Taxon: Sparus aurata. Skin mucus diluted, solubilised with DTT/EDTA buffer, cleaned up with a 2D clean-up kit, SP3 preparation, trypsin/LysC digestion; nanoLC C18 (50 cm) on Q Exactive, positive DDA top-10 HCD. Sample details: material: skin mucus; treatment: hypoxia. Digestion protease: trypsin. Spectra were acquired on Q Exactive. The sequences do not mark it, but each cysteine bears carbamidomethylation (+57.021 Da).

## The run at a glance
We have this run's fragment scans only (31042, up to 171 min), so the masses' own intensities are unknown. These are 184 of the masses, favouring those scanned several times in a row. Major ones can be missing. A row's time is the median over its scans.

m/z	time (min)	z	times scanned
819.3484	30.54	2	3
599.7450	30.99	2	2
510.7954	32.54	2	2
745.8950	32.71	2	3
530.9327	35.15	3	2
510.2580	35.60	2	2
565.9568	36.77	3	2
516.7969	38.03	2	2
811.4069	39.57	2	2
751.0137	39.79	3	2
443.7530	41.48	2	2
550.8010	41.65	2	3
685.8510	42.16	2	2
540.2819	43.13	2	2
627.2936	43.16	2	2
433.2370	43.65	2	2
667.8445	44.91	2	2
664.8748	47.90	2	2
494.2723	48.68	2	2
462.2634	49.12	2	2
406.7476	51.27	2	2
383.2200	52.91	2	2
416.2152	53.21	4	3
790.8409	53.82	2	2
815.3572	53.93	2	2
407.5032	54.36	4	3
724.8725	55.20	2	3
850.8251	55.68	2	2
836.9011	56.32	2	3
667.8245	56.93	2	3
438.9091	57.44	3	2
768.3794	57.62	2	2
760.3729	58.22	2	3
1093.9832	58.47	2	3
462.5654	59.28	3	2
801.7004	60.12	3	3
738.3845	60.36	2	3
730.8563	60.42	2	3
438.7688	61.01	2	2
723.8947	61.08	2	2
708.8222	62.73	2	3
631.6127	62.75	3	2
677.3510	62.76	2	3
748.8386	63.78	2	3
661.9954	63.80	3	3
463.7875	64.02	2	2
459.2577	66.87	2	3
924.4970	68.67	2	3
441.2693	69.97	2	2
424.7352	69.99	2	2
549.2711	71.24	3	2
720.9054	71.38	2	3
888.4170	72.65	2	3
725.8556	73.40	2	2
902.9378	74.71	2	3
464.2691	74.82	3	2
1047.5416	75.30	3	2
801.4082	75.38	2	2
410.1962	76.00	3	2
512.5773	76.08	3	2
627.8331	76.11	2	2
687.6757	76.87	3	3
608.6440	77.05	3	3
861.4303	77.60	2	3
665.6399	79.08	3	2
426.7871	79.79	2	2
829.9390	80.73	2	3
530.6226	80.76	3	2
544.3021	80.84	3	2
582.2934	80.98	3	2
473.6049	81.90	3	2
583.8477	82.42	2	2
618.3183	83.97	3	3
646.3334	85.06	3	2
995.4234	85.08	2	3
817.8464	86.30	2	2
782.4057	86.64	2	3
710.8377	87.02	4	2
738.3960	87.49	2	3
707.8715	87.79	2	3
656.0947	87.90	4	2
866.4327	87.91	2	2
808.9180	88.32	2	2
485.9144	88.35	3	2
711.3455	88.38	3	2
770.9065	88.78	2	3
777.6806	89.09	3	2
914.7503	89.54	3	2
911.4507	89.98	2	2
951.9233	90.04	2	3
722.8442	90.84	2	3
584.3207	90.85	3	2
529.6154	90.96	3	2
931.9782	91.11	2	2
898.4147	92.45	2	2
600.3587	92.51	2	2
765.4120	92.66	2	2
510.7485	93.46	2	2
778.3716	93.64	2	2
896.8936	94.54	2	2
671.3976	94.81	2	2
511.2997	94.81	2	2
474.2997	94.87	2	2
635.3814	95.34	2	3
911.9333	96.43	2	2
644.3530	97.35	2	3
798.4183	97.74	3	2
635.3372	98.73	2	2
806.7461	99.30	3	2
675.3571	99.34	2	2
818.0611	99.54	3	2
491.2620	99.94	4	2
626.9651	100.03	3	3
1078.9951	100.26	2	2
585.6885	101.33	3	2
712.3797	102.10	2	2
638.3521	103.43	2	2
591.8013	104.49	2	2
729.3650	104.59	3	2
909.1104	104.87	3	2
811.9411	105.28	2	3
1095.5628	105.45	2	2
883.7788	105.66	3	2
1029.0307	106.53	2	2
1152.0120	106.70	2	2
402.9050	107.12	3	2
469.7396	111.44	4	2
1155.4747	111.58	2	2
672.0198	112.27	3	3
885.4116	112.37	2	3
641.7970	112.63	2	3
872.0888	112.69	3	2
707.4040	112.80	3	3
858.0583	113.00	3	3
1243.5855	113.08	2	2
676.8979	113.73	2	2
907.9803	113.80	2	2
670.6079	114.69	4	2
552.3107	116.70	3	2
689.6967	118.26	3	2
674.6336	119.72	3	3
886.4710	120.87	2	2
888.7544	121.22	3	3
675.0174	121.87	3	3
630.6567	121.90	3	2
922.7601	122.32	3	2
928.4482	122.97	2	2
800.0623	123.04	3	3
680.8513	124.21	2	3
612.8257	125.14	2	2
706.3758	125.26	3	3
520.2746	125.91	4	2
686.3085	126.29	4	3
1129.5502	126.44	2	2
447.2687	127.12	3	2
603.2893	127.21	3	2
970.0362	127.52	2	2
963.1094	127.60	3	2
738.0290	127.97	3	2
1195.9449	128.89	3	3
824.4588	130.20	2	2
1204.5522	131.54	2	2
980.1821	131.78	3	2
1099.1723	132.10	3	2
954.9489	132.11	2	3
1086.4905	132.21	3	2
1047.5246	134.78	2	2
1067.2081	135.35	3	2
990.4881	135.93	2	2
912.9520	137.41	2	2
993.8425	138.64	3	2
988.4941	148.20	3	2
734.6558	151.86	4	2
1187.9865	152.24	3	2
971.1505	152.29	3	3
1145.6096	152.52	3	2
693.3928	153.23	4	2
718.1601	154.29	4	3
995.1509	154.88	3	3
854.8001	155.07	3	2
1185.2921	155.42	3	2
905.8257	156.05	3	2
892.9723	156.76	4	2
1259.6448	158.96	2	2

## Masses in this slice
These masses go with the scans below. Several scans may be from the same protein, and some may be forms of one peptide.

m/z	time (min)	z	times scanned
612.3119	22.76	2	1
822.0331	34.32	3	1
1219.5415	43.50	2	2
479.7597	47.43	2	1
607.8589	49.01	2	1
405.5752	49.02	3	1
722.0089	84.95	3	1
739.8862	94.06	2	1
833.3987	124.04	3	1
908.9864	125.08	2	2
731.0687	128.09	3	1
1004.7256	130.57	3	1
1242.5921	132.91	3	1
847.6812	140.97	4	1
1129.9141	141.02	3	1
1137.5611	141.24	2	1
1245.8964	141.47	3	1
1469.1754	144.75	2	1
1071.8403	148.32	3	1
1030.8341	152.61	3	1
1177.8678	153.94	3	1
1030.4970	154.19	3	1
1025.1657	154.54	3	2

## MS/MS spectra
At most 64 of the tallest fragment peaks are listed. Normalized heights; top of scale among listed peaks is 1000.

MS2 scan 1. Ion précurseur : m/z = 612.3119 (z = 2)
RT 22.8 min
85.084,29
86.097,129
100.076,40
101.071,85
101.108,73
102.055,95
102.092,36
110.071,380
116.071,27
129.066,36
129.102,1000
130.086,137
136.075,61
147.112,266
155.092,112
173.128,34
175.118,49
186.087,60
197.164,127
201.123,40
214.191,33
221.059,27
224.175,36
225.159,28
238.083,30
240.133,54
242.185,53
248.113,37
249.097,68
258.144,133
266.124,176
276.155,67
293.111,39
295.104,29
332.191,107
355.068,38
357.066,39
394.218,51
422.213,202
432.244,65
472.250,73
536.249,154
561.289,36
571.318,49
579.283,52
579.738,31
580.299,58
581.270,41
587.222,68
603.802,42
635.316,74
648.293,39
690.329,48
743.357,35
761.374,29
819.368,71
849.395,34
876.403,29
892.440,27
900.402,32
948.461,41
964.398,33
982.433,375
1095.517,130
Explained peaks: 147.112 y1, 276.155 y2, 432.244 y4, 561.289 y5, 690.329 y6, 819.368 y7, 982.433 y8, 1095.517 y9, 242.185 b2, 849.395 b7, 948.461 b8, 129.102 y1-H2O, 130.086 y1-NH3, 258.144 y2-H2O, 224.175 b2-H2O, 225.159 b2-NH3, 101.108 a1, 214.191 a2, 603.802 parent-NH3^2, 86.097 L/I immonium, 102.055 E immonium, 136.075 Y immonium
Suggested sequence: KIYEEEGVEK (almost certain)

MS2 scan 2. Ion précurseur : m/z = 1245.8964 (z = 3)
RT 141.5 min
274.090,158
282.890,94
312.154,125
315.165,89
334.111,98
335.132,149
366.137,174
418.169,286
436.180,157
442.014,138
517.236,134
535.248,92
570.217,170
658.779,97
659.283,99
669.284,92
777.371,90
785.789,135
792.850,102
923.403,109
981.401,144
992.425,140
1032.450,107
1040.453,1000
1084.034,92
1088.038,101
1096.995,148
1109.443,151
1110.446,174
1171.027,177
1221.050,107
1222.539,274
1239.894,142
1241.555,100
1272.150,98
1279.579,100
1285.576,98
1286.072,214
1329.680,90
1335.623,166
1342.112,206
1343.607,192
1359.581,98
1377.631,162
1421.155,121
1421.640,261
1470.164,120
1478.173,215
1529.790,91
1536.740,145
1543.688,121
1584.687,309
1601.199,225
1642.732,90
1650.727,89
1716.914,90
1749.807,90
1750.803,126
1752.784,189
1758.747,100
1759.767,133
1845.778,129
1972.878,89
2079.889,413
Explained peaks: 1109.443 y8, 1222.539 y9, 1359.581 y10, 1584.687 y12, 792.850 y12^2, 1758.747 y14, 1845.778 y15, 923.403 y15^2, 2079.889 y17, 1040.453 y17^2, 1096.995 y18^2, 1221.050 y20^2, 1285.576 y21^2, 1342.112 y22^2, 1377.631 y23^2, 1421.155 y24^2, 1478.173 y25^2, 1601.199 y27^2, 1650.727 y28^2, 335.132 b3, 436.180 b4, 535.248 b5, 418.169 b4-H2O, 517.236 b5-H2O, 1239.894 parent-H2O^3, 315.165 internal-NTV, 1110.446 y8 13C, 1286.072 y21^2 13C
Suggested sequence: YGNTVDMNSALETFIPHSSSPQHIEECCGWLR (almost certain)

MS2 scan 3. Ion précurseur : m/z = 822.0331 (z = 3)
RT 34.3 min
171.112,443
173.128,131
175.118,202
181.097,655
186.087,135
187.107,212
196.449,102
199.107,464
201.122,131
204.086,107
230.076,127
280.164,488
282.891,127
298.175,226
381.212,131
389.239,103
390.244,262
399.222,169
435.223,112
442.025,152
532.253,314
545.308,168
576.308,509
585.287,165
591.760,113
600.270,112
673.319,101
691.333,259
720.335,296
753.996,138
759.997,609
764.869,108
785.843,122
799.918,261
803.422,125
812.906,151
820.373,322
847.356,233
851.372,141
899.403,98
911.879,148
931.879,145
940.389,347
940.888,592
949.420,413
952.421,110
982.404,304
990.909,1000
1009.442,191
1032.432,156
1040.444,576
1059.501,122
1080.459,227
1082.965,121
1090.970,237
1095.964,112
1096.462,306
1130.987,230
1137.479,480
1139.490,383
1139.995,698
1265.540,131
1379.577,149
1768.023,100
Explained peaks: 390.244 y3, 576.308 y5, 691.333 y6, 820.373 y7, 949.420 y8, 1080.459 y9, 1137.479 y10, 1265.540 y11, 1379.577 y12, 847.356 y15^2, 911.879 y16^2, 940.389 y17^2, 990.909 y18^2, 1040.444 y19^2, 1090.970 y20^2, 1139.490 y21^2, 759.997 y21^3, 187.107 b2, 673.319 y6-H2O, 931.879 y17-NH3^2, 982.404 y18-NH3^2, 1130.987 y21-NH3^2, 171.112 internal-PT-CO, 173.128 internal-TV-CO, 181.097 internal-PT-H2O, 186.087 internal-GQ, 199.107 internal-PT, 201.122 internal-TV, 280.164 internal-VPT-H2O, 298.175 internal-VPT, 399.222 internal-PTVT, 585.287 internal-PTVTGE, 940.888 y17^2 13C, 1139.995 y21^2 13C
Suggested sequence: SVPTVTGEGQENQGMEEDGESRK (almost certain)
Probable co-eluting peptide: NDSDNSGTMSTPEMR (2+, m/z 821.33): 175.118 y1, 230.076 b2, 532.253 y4, 720.335 y6, 851.372 y7, 952.421 y8, 1009.442 y9

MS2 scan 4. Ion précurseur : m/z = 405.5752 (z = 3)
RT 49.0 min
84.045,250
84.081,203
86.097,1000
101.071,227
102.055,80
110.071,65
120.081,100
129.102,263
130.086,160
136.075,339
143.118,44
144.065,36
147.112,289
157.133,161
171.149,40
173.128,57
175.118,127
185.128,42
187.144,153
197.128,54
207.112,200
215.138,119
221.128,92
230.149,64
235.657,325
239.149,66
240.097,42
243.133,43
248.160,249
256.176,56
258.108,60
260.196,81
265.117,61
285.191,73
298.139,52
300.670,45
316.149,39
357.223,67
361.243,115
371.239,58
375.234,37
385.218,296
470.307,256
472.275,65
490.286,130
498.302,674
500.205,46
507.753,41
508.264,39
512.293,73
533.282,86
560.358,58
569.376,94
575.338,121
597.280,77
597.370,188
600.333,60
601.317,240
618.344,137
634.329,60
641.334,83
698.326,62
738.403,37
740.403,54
Explained peaks: 147.112 y1, 248.160 y2, 361.243 y3, 490.286 y4, 618.344 y5, 256.176 b2, 385.218 b3, 498.302 b4, 597.370 b5, 129.102 y1-H2O, 130.086 y1-NH3, 230.149 y2-H2O, 472.275 y4-H2O, 600.333 y5-H2O, 601.317 y5-NH3, 300.670 y5-H2O^2, 239.149 b2-NH3, 120.081 b2-NH3^2, 357.223 a3, 470.307 a4, 569.376 a5, 187.144 internal-LT-CO, 197.128 internal-LT-H2O, 215.138 internal-LT, 240.097 internal-QE-H2O, 243.133 internal-EI, 258.108 internal-QE, 84.045 E-H2O immonium, 84.081 K-NH3 immonium, 86.097 L/I immonium, 101.071 Q immonium, 102.055 E immonium
Suggested sequence: VREIVQELTK (almost certain)

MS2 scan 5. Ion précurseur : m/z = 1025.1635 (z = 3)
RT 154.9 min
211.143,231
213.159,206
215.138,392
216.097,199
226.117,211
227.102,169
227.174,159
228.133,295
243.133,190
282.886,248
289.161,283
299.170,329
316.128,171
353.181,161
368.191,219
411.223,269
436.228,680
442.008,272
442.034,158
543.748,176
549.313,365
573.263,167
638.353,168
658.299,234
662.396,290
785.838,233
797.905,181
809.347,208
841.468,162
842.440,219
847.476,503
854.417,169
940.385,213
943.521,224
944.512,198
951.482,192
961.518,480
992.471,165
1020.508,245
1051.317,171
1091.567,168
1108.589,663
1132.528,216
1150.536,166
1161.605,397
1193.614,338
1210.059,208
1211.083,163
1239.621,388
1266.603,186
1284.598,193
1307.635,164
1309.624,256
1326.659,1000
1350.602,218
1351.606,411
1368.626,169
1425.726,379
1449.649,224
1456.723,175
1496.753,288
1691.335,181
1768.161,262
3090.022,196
Explained peaks: 289.161 y2, 436.228 y3, 549.313 y4, 662.396 y5, 847.476 y7, 961.518 y8, 1108.589 y9, 1239.621 y10, 1326.659 y11, 1425.726 y12, 1496.753 y13, 809.347 b8, 940.385 b9, 1350.602 b13, 1091.567 y9-NH3, 1309.624 y11-NH3, 211.143 internal-PL, 215.138 internal-LE-CO, 227.174 internal-LL, 228.133 internal-VQ, 243.133 internal-LE, 299.170 internal-AVQ, 411.223 internal-PLEA, 638.353 internal-PLEAVQ
Suggested sequence: GMGTVTFDMPLEAVQAVSMFNGQLLFNR (highly likely)

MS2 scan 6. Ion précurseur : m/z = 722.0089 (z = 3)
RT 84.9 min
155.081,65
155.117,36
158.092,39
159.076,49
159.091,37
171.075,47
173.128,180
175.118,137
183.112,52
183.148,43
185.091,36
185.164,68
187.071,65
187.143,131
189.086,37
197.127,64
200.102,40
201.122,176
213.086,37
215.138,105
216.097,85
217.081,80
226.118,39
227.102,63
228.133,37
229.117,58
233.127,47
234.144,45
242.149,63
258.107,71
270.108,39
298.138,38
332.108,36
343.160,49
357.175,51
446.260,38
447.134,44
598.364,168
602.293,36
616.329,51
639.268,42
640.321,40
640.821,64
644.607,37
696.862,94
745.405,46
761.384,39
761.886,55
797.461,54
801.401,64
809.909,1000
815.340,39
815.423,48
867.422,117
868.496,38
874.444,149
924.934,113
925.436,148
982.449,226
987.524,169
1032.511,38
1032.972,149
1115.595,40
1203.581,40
Explained peaks: 175.118 y1, 640.321 y10^2, 696.862 y11^2, 761.384 y12^2, 809.909 y13^2, 867.422 y14^2, 924.934 y15^2, 982.449 y16^2, 1032.972 y17^2, 201.122 b2, 158.092 y1-NH3, 801.401 y13-NH3^2, 183.112 b2-H2O, 298.138 b3-H2O, 173.128 a2, 171.075 internal-ST-H2O, 185.091 internal-DP-CO, 189.086 internal-ST, 213.086 internal-DP, 217.081 internal-TD, 227.102 internal-PE, 258.107 internal-QE, 332.108 internal-TDD, 447.134 internal-TDDD, 761.886 y12^2 13C, 925.436 y15^2 13C
Suggested sequence: VTDDDPELSTQELFNRER (almost certain)

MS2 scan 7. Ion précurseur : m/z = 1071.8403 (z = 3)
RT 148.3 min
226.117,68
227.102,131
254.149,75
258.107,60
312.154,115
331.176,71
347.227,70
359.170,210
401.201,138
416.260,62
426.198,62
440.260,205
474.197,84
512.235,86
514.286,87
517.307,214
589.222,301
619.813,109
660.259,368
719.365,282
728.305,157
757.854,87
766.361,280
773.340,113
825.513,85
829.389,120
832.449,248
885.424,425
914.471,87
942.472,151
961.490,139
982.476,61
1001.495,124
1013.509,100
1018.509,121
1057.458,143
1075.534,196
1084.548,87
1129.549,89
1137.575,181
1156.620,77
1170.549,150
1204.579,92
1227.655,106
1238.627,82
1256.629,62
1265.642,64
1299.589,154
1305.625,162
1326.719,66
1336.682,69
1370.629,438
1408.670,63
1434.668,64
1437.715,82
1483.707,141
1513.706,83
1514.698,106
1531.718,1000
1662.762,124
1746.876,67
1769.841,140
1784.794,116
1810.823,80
Explained peaks: 416.260 y3, 517.307 y4, 719.365 y6, 832.449 y7, 961.490 y8, 1075.534 y9, 1204.579 y10, 1305.625 y11, 1434.668 y12, 1531.718 y13, 766.361 y13^2, 1662.762 y14, 401.201 b4, 514.286 b5, 829.389 b8, 942.472 b9, 1013.509 b10, 1084.548 b11, 1256.629 b13, 1513.706 y13-H2O, 1514.698 y13-NH3, 757.854 y13-NH3^2, 312.154 b3-H2O, 1137.575 b12-H2O, 1238.627 b13-H2O, 227.102 internal-PE
Suggested sequence: VTEAIEEGIAAATM[Oxidation]FMPETENELSDTQLR isolated at M+1 (highly likely); VTEAIEEGIAAATMFM[Oxidation]PETENELSDTQLR isolated at M+1 (less likely)

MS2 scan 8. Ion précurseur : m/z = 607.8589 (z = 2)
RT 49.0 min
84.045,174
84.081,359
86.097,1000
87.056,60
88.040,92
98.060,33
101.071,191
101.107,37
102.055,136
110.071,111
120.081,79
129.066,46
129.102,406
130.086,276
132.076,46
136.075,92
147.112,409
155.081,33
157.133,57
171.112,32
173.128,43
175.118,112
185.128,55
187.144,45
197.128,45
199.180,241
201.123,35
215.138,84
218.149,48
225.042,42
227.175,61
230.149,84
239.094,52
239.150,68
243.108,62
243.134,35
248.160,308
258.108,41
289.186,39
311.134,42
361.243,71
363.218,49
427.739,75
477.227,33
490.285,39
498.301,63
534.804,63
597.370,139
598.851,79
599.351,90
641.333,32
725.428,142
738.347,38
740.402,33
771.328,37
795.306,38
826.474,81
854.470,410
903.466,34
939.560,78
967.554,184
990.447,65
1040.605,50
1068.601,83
Same neutral mass as scan 4, in a different charge state and at about the same time. The peaks in common include that scan's b4, b5, y1, y2, y3 and y4.
Explained peaks: 147.112 y1, 248.160 y2, 361.243 y3, 490.285 y4, 498.301 b4, 597.370 b5, 725.428 b6, 363.218 b6^2, 854.470 b7, 427.739 b7^2, 967.554 b8, 1068.601 b9, 534.804 b9^2, 129.102 y1-H2O, 130.086 y1-NH3, 230.149 y2-H2O, 239.150 b2-NH3, 826.474 a7, 939.560 a8, 1040.605 a9, 598.851 parent-H2O^2, 187.144 internal-LT-CO, 197.128 internal-LT-H2O, 215.138 internal-LT, 243.134 internal-EI, 258.108 internal-QE, 84.045 E-H2O immonium, 84.081 K-NH3 immonium, 86.097 L/I immonium, 101.071 Q immonium, 101.107 K immonium, 102.055 E immonium, 599.351 parent-H2O^2 13C
Suggested sequence: VREIVQELTK (almost certain)

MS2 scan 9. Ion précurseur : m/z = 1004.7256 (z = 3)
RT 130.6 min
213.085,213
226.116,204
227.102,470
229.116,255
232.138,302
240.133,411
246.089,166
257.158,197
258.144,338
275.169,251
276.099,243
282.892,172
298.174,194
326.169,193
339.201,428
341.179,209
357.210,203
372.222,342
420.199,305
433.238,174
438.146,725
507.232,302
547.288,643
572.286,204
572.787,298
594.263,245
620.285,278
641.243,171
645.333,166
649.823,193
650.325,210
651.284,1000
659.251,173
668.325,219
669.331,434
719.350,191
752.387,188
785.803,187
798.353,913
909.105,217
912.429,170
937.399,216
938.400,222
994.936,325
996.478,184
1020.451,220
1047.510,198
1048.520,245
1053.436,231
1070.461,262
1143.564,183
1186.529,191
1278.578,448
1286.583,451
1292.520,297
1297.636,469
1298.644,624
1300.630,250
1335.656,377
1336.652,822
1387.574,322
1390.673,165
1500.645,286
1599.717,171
Explained peaks: 232.138 y2, 420.199 y4, 507.232 y5, 594.263 y6, 651.284 y7, 798.353 y8, 246.089 b3, 659.251 b10, 641.243 b10-H2O
Suggested sequence: MGGGGGGGGAGGGMDNFGGMNN[Deamidated]MDRFGSSGMGR isolated at M+1 (less likely); MGGGGGGGGAGGGMDNFGGMN[Deamidated]NMDRFGSSGMGR isolated at M+1 (less likely); MGGGGGGGGAGGGMDN[Deamidated]FGGMNNMDRFGSSGMGR isolated at M+1 (less likely); MGGGGGGGGAGGGMDNFGGMNNMDRFGSSGMGR isolated at M+2 (less likely)

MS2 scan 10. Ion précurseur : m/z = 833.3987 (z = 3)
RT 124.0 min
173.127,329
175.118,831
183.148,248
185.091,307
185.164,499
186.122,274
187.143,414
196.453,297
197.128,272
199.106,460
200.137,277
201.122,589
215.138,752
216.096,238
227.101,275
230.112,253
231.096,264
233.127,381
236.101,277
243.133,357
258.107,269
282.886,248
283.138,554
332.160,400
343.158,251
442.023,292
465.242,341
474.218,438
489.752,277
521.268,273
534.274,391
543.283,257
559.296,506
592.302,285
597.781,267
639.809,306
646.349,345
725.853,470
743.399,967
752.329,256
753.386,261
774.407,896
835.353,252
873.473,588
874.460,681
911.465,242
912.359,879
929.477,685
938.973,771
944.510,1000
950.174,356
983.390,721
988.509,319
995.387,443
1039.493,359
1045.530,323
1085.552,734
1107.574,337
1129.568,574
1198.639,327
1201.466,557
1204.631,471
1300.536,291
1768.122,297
Explained peaks: 175.118 y1, 521.268 y5, 592.302 y6, 752.329 y7, 912.359 y8, 983.390 y9, 1201.466 y11, 1300.536 y12, 543.283 b5, 743.399 b7, 1085.552 b11, 1198.639 b12, 534.274 b11-H2O^2, 230.112 internal-ATG, 343.158 internal-PSSA
Suggested sequence: RSALDSLPSSAIVSMACCATGSTR (highly likely)

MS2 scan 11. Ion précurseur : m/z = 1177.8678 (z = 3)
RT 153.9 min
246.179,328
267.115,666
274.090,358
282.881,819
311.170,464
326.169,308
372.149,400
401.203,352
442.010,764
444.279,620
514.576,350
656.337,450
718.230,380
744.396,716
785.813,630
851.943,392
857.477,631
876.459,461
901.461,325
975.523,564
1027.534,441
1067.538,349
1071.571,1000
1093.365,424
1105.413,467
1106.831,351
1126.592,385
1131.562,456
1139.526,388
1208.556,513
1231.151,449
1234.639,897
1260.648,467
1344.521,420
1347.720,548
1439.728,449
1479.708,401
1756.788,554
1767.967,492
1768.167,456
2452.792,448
Explained peaks: 744.396 y6, 857.477 y7, 1071.571 y9, 1234.639 y10, 1347.720 y11, 876.459 y14^2, 1067.538 y18^2, 267.115 a2, 718.230 internal-PTDDCE
Suggested sequence: MYPTDDCEPCKPGEVEQFLYDVIQEALQR isolated at M+1 (highly likely)

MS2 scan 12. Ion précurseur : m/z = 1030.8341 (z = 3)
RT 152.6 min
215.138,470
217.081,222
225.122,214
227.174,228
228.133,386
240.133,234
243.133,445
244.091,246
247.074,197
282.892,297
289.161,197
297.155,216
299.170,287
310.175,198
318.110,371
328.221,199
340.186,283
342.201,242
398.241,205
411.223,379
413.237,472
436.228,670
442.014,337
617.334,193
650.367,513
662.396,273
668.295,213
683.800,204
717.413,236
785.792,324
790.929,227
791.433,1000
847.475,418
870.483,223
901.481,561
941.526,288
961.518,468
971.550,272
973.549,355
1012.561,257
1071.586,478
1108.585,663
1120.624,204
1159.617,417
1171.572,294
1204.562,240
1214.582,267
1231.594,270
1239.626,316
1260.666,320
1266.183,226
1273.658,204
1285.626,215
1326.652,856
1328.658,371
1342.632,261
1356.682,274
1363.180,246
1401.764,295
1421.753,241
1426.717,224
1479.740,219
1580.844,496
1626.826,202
Explained peaks: 289.161 y2, 436.228 y3, 662.396 y5, 847.475 y7, 961.518 y8, 1108.585 y9, 1239.626 y10, 1326.652 y11, 1479.740 y13-NH3, 1363.180 y24-H2O^2, 299.170 internal-AVQ, 340.186 internal-PLE, 398.241 internal-VQAV, 411.223 internal-PLEA, 413.237 internal-LEAV
Suggested sequence: GMGTVTFDM[Oxidation]PLEAVQAVSMFNGQLLFNR isolated at M+1 (about even); GM[Oxidation]GTVTFDMPLEAVQAVSMFNGQLLFNR isolated at M+1 (less likely)

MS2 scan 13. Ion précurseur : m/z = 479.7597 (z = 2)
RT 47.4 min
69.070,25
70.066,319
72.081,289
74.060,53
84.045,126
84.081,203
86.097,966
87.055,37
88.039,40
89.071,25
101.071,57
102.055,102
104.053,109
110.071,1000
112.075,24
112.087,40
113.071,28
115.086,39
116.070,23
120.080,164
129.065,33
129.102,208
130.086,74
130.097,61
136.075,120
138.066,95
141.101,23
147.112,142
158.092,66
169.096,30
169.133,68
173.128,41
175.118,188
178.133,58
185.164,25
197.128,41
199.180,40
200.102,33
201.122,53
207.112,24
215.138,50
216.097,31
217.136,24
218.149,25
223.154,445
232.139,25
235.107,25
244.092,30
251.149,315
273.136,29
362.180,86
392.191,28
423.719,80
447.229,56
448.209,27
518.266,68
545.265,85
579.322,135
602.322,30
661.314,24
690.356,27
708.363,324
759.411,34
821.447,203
Explained peaks: 175.118 y1, 579.322 y5, 708.363 y6, 821.447 y7, 251.149 b2, 158.092 y1-NH3, 392.191 y3-NH3, 690.356 y6-H2O, 362.180 b3-H2O, 223.154 a2, 173.128 internal-IS-CO, 201.122 internal-IS, 207.112 internal-SF-CO, 235.107 internal-SF, 84.045 E-H2O immonium, 86.097 L/I immonium, 102.055 E immonium, 110.071 H immonium, 112.087 R-NH3 immonium, 120.080 F immonium
Suggested sequence: HLEGISFR (almost certain)

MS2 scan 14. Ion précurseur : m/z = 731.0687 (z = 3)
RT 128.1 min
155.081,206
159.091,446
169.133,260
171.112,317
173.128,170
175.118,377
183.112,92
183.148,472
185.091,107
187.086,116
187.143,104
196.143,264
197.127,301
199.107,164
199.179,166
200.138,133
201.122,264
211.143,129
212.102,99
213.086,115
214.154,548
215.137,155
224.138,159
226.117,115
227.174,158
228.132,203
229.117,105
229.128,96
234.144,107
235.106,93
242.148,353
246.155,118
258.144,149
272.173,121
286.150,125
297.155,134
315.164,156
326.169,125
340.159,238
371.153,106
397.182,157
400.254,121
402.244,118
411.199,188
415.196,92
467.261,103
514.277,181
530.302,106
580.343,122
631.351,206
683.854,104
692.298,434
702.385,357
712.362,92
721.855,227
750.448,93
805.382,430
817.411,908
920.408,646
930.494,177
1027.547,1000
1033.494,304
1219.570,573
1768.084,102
Explained peaks: 175.118 y1, 402.244 y3, 530.302 y4, 631.351 y5, 702.385 y6, 817.411 y7, 930.494 y8, 1027.547 y9, 514.277 y9^2, 683.854 y13^2, 712.362 y14^2, 171.112 b2, 258.144 b3, 315.164 b4, 297.155 b4-H2O, 467.261 b6-H2O, 580.343 b7-H2O, 750.448 b9-H2O, 212.102 internal-GPG, 228.132 internal-GIG, 326.169 internal-PID, 340.159 internal-PGGQ
Suggested sequence: GLSGIGLGLGPGGQPIDATQLNR (almost certain)

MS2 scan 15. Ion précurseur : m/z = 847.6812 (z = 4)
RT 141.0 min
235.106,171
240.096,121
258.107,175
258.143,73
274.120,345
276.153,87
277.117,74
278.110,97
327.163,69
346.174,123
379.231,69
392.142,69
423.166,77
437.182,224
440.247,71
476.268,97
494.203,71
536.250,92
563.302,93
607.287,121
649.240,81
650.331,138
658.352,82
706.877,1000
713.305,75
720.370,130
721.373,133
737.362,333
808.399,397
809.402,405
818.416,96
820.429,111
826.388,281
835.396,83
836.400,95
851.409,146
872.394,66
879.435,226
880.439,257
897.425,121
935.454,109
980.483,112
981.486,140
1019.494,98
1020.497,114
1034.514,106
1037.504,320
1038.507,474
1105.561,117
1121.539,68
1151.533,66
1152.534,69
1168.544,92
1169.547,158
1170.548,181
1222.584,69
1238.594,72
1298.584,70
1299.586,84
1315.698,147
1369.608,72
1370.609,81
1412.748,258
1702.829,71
Explained peaks: 276.153 y2, 820.429 y7, 935.454 y8, 1034.514 y9, 1105.561 y10, 1315.698 y12, 658.352 y12^2, 1412.748 y13, 706.877 y13^2, 235.106 b2, 980.483 b8, 258.143 y2-H2O, 494.203 b4-H2O, 607.287 b5-H2O, 720.370 b6-H2O, 835.396 b7-NH3, 379.231 internal-PPIA
Suggested sequence: AYYNLLNQVAPKGDEEGIPPIAVDMSGLREK (highly likely)

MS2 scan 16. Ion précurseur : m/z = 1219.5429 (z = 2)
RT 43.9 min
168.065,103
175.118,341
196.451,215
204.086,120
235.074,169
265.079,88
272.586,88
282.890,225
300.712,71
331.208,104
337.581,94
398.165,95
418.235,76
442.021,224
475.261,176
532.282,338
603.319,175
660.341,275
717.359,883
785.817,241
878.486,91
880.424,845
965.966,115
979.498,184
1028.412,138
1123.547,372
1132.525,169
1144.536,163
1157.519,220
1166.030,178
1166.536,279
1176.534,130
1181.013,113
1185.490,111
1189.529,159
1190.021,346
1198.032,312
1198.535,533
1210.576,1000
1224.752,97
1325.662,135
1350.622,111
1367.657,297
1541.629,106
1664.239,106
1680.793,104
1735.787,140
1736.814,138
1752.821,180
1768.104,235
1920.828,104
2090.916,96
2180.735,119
Explained peaks: nothing assigned
Suggested sequence: none found

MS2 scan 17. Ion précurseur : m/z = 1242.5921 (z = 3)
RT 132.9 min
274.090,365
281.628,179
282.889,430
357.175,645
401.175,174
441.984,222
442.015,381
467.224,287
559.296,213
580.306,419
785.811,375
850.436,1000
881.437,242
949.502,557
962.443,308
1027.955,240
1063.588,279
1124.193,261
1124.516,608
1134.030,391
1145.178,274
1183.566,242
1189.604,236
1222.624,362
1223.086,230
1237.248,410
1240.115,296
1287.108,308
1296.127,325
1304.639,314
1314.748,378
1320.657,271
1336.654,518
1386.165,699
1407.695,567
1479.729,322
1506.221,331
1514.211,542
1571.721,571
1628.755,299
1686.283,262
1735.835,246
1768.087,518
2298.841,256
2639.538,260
Explained peaks: 467.224 y3, 580.306 y4, 850.436 y7, 949.502 y8, 1222.624 y10, 1336.654 y11, 1407.695 y12, 1735.835 y15, 1134.030 y19^2, 1183.566 y20^2, 1240.115 y21^2, 1514.211 y25^2, 1571.721 y26^2, 1628.755 y27^2, 357.175 b3, 1124.516 b18^2
Suggested sequence: LNELNDEQYQIVHQHEEQAANCIVGNVLYER (almost certain)

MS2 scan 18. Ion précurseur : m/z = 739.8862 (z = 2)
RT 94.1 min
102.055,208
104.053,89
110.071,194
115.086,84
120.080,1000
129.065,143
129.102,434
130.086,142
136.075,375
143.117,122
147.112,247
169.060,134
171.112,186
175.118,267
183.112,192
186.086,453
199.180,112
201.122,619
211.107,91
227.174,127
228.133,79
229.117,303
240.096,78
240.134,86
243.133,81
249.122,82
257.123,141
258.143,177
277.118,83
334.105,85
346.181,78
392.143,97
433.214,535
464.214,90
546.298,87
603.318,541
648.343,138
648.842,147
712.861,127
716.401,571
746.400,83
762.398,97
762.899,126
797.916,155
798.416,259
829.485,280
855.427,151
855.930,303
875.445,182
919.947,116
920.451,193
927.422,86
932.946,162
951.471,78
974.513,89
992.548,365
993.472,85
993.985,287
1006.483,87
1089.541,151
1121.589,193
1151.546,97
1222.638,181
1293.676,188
Explained peaks: 175.118 y1, 346.181 y3, 433.214 y4, 546.298 y5, 603.318 y6, 716.401 y7, 829.485 y8, 992.548 y9, 1121.589 y10, 1222.638 y11, 1293.676 y12, 186.086 b2, 257.123 b3, 169.060 b2-NH3, 240.096 b3-NH3, 240.134 internal-GLS-H2O, 258.143 internal-GLS, 102.055 E immonium, 136.075 Y immonium
Suggested sequence: GQATEYILGLSGNR (almost certain)

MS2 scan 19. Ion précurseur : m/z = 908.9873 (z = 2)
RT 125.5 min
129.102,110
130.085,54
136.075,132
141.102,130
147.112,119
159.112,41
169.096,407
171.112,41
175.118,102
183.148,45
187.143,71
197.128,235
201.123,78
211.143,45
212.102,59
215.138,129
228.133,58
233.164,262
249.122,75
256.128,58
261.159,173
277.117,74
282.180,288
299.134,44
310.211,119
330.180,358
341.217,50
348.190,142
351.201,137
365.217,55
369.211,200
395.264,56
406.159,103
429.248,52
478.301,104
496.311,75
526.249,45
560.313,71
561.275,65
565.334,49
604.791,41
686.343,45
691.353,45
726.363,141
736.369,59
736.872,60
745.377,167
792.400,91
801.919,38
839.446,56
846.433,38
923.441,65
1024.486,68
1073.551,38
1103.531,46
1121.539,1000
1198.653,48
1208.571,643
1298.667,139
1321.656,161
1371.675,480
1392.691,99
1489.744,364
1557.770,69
Explained peaks: 175.118 y1, 560.313 y5, 691.353 y6, 792.400 y7, 923.441 y8, 1024.486 y9, 1121.539 y10, 561.275 y10^2, 1208.571 y11, 604.791 y11^2, 1321.656 y12, 1392.691 y13, 1489.744 y14, 745.377 y14^2, 801.919 y15^2, 215.138 b2, 496.311 b5, 1103.531 y10-H2O, 736.369 y14-H2O^2, 197.128 b2-H2O, 310.211 b3-H2O, 478.301 b5-H2O, 187.143 a2, 141.102 internal-PA-CO, 169.096 internal-PA, 183.148 internal-LP-CO, 201.123 internal-LS, 211.143 internal-LP, 228.133 internal-VQ, 282.180 internal-LPA, 369.211 internal-PALS, 395.264 internal-LPAL, 736.872 y14-H2O^2 13C
Suggested sequence: ITLPALSPTMTMGTVQR (almost certain)

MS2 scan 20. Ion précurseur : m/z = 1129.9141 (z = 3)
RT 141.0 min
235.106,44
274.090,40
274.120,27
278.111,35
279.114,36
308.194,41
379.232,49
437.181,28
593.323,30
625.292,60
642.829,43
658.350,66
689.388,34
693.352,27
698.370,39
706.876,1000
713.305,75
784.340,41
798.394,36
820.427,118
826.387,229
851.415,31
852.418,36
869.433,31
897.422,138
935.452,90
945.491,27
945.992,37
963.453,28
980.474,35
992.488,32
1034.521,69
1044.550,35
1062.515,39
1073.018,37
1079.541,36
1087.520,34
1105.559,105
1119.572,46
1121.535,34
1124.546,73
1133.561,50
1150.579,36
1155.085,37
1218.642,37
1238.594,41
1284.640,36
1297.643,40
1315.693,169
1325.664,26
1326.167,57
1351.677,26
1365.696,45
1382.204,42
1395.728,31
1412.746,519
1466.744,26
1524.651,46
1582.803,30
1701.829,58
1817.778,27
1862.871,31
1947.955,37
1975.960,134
The same neutral mass as scan 15, in a different charge state and at about the same time. The peaks in common include scan 15's y7, y8, y9, y10, y12, y12^2, y13 and y13^2.
Explained peaks: 689.388 y6, 820.427 y7, 935.452 y8, 1034.521 y9, 1105.559 y10, 1218.642 y11, 1315.693 y12, 658.350 y12^2, 1412.746 y13, 706.876 y13^2, 1119.572 y21^2, 1155.085 y22^2, 1325.664 y25^2, 1382.204 y26^2, 235.106 b2, 625.292 b5, 852.418 b7, 980.474 b8, 1079.541 b9, 1150.579 b10, 1862.871 b17, 1975.960 b18, 1284.640 b24^2, 1395.728 y13-NH3, 963.453 b8-NH3, 1062.515 b9-NH3, 1133.561 b10-NH3, 1947.955 a18, 278.111 internal-YN, 308.194 internal-IPP, 379.232 internal-PPIA, 593.323 internal-PPIAVD, 1326.167 y25^2 13C
Suggested sequence: AYYNLLNQVAPKGDEEGIPPIAVDMSGLREK (almost certain)

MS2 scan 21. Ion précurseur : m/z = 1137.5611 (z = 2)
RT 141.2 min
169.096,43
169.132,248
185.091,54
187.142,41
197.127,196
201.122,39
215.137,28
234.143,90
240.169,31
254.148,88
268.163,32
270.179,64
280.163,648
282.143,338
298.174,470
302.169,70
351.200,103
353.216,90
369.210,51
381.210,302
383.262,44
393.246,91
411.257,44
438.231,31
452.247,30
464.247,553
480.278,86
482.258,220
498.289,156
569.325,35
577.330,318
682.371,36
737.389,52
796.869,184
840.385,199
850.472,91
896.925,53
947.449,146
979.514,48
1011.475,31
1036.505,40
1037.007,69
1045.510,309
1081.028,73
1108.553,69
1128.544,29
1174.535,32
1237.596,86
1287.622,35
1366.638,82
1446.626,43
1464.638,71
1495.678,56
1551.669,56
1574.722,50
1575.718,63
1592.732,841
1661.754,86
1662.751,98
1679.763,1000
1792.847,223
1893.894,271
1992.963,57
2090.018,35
Explained peaks: 234.143 y2, 452.247 y4, 737.389 y6, 850.472 y7, 979.514 y8, 1108.553 y9, 1237.596 y10, 1366.638 y11, 1495.678 y12, 1592.732 y13, 796.869 y13^2, 1679.763 y14, 840.385 y14^2, 1792.847 y15, 896.925 y15^2, 1992.963 y17, 2090.018 y18, 1045.510 y18^2, 1081.028 y19^2, 185.091 b2, 282.143 b3, 381.210 b4, 482.258 b5, 682.371 b7, 1893.894 b17, 947.449 b17^2, 1574.722 y13-H2O, 1575.718 y13-NH3, 1661.754 y14-H2O, 1662.751 y14-NH3, 1036.505 y18-H2O^2, 464.247 b5-H2O, 577.330 b6-H2O, 254.148 a3, 353.216 a4, 1128.544 parent-H2O^2, 169.096 internal-AP, 169.132 internal-PV-CO, 187.142 internal-TI-CO, 197.127 internal-PV, 201.122 internal-VT, 215.137 internal-TI, 268.163 internal-APV, 280.163 internal-PVT-H2O, 298.174 internal-PVT, 302.169 internal-TIS, 369.210 internal-APVT, 411.257 internal-PVTI, 498.289 internal-PVTIS, 1037.007 y18-H2O^2 13C
Suggested sequence: [Acetyl]-AAPVTISPEEEEELREAFSK (almost certain)

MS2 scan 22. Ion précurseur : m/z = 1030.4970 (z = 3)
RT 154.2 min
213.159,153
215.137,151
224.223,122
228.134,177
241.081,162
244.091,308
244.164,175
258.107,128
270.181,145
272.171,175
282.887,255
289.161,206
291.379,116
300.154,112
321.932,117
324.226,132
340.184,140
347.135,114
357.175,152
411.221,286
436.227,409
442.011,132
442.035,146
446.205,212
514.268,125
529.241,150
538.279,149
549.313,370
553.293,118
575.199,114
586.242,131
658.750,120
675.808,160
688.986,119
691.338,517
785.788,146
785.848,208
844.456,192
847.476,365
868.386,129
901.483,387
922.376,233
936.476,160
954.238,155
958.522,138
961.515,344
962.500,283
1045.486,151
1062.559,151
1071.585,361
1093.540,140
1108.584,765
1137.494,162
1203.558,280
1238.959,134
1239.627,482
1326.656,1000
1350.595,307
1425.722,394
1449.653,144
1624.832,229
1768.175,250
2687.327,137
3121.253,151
Against scan 5, this peptide measures about 16.00 Da heavier. The peaks in common include that scan's y3, y4, y7, y8, y9, y10, y11 and y12.
Explained peaks: 289.161 y2, 436.227 y3, 549.313 y4, 847.476 y7, 961.515 y8, 1108.584 y9, 1239.627 y10, 1326.656 y11, 1425.722 y12, 1624.832 y14, 347.135 b4, 446.205 b5, 529.241 b6-H2O, 300.154 internal-EAV, 340.184 internal-PLE, 411.221 internal-PLEA
Suggested sequence: GMGTVTFDM[Oxidation]PLEAVQAVSMFNGQLLFNR (highly likely)

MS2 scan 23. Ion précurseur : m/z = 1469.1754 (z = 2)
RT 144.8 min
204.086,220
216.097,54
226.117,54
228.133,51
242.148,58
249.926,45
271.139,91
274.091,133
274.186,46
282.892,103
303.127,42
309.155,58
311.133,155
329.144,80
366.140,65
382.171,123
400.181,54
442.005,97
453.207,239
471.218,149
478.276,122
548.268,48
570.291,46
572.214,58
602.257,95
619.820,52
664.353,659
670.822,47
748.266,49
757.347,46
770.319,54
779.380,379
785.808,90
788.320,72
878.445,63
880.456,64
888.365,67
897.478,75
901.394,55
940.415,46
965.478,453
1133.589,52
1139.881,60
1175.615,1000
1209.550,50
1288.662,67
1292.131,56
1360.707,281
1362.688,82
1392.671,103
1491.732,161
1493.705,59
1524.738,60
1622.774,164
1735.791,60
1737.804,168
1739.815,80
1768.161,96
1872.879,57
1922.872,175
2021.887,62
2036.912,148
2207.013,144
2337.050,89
Explained peaks: 274.186 y2, 478.276 y4, 664.353 y5, 779.380 y6, 878.445 y7, 965.478 y8, 1175.615 y10, 1491.732 y13, 1622.774 y14, 1737.804 y15, 1922.872 y17, 2036.912 y18, 2207.013 y20, 329.144 b3, 400.181 b4, 471.218 b5, 602.257 b6, 788.320 b8, 311.133 b3-H2O, 382.171 b4-H2O, 453.207 b5-H2O, 226.117 internal-QP, 228.133 internal-LN, 271.139 internal-AQA
Suggested sequence: EAQAAMEGLNGQDMMGQPISVDWGFVR (almost certain)

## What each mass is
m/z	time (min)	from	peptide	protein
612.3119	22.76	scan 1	KIYEEEGVEK	5'-nucleotidase, cytosolic IB b (A0A671Y2P5)
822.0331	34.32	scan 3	SVPTVTGEGQENQGMEEDGESRK	srrm1
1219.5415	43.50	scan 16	unknown	-
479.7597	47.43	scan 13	HLEGISFR	AGL
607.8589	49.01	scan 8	VREIVQELTK	LCP1
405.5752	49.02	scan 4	VREIVQELTK	LCP1
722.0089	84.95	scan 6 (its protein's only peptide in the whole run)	VTDDDPELSTQELFNRER	cdadc1 (rests on one peptide)
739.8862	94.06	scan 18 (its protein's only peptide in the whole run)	GQATEYILGLSGNR	HGH1 (rests on one peptide)
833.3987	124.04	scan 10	RSALDSLPSSAIVSMACCATGSTR	AGL
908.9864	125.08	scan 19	ITLPALSPTMTMGTVQR	DLAT
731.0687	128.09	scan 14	GLSGIGLGLGPGGQPIDATQLNR	HNRNPM
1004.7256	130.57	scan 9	MGGGGGGGGAGGGMDNFGGMNN[Deamidated]MDRFGSSGMGR isolated at M+1 (uncertain)	HNRNPM
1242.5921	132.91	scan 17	LNELNDEQYQIVHQHEEQAANCIVGNVLYER	AGL
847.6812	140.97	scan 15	AYYNLLNQVAPKGDEEGIPPIAVDMSGLREK	LCP1
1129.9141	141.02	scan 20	AYYNLLNQVAPKGDEEGIPPIAVDMSGLREK	LCP1
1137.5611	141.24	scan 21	[Acetyl]-AAPVTISPEEEEELREAFSK	LCP1
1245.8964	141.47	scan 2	YGNTVDMNSALETFIPHSSSPQHIEECCGWLR	AGL
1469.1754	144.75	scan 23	EAQAAMEGLNGQDMMGQPISVDWGFVR	RBM8A
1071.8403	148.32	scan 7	VTEAIEEGIAAATM[Oxidation]FMPETENELSDTQLR isolated at M+1 (site uncertain)	5'-nucleotidase, cytosolic IB b (A0A671Y2P5)
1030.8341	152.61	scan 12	GMGTVTFDM[Oxidation]PLEAVQAVSMFNGQLLFNR isolated at M+1 (site uncertain)	HNRNPM
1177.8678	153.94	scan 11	MYPTDDCEPCKPGEVEQFLYDVIQEALQR isolated at M+1	AGL
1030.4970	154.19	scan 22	GMGTVTFDM[Oxidation]PLEAVQAVSMFNGQLLFNR	HNRNPM
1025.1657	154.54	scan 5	GMGTVTFDMPLEAVQAVSMFNGQLLFNR	HNRNPM

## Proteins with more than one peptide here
- Scans 1 and 7: 2 peptides of 5'-nucleotidase, cytosolic IB b (LOC115574610, A0A671Y2P5). These scans cover residues 98-107 and 208-236 of its 397 residues.
- Scans 2, 10, 11, 13 and 17: 5 peptides of Glycogen debranching enzyme (AGL, A0A671UFB2). These scans cover residues 354-385, 388-418, 645-668 and 1192-1228 of its 1542 residues.
- Scans 4, 8, 15, 20 and 21: 3 peptides of Lymphocyte cytosolic protein 1 (L-plastin) (LCP1, A0A671TQQ4). These scans cover residues 2-21, 51-60 and 292-322 of its 508 residues.
- Scans 5, 9, 12, 14 and 22: 3 peptides of Heterogeneous nuclear ribonucleoprotein M (HNRNPM, A0A671YYM3). These scans cover residues 263-290, 317-339 and 368-400 of its 702 residues.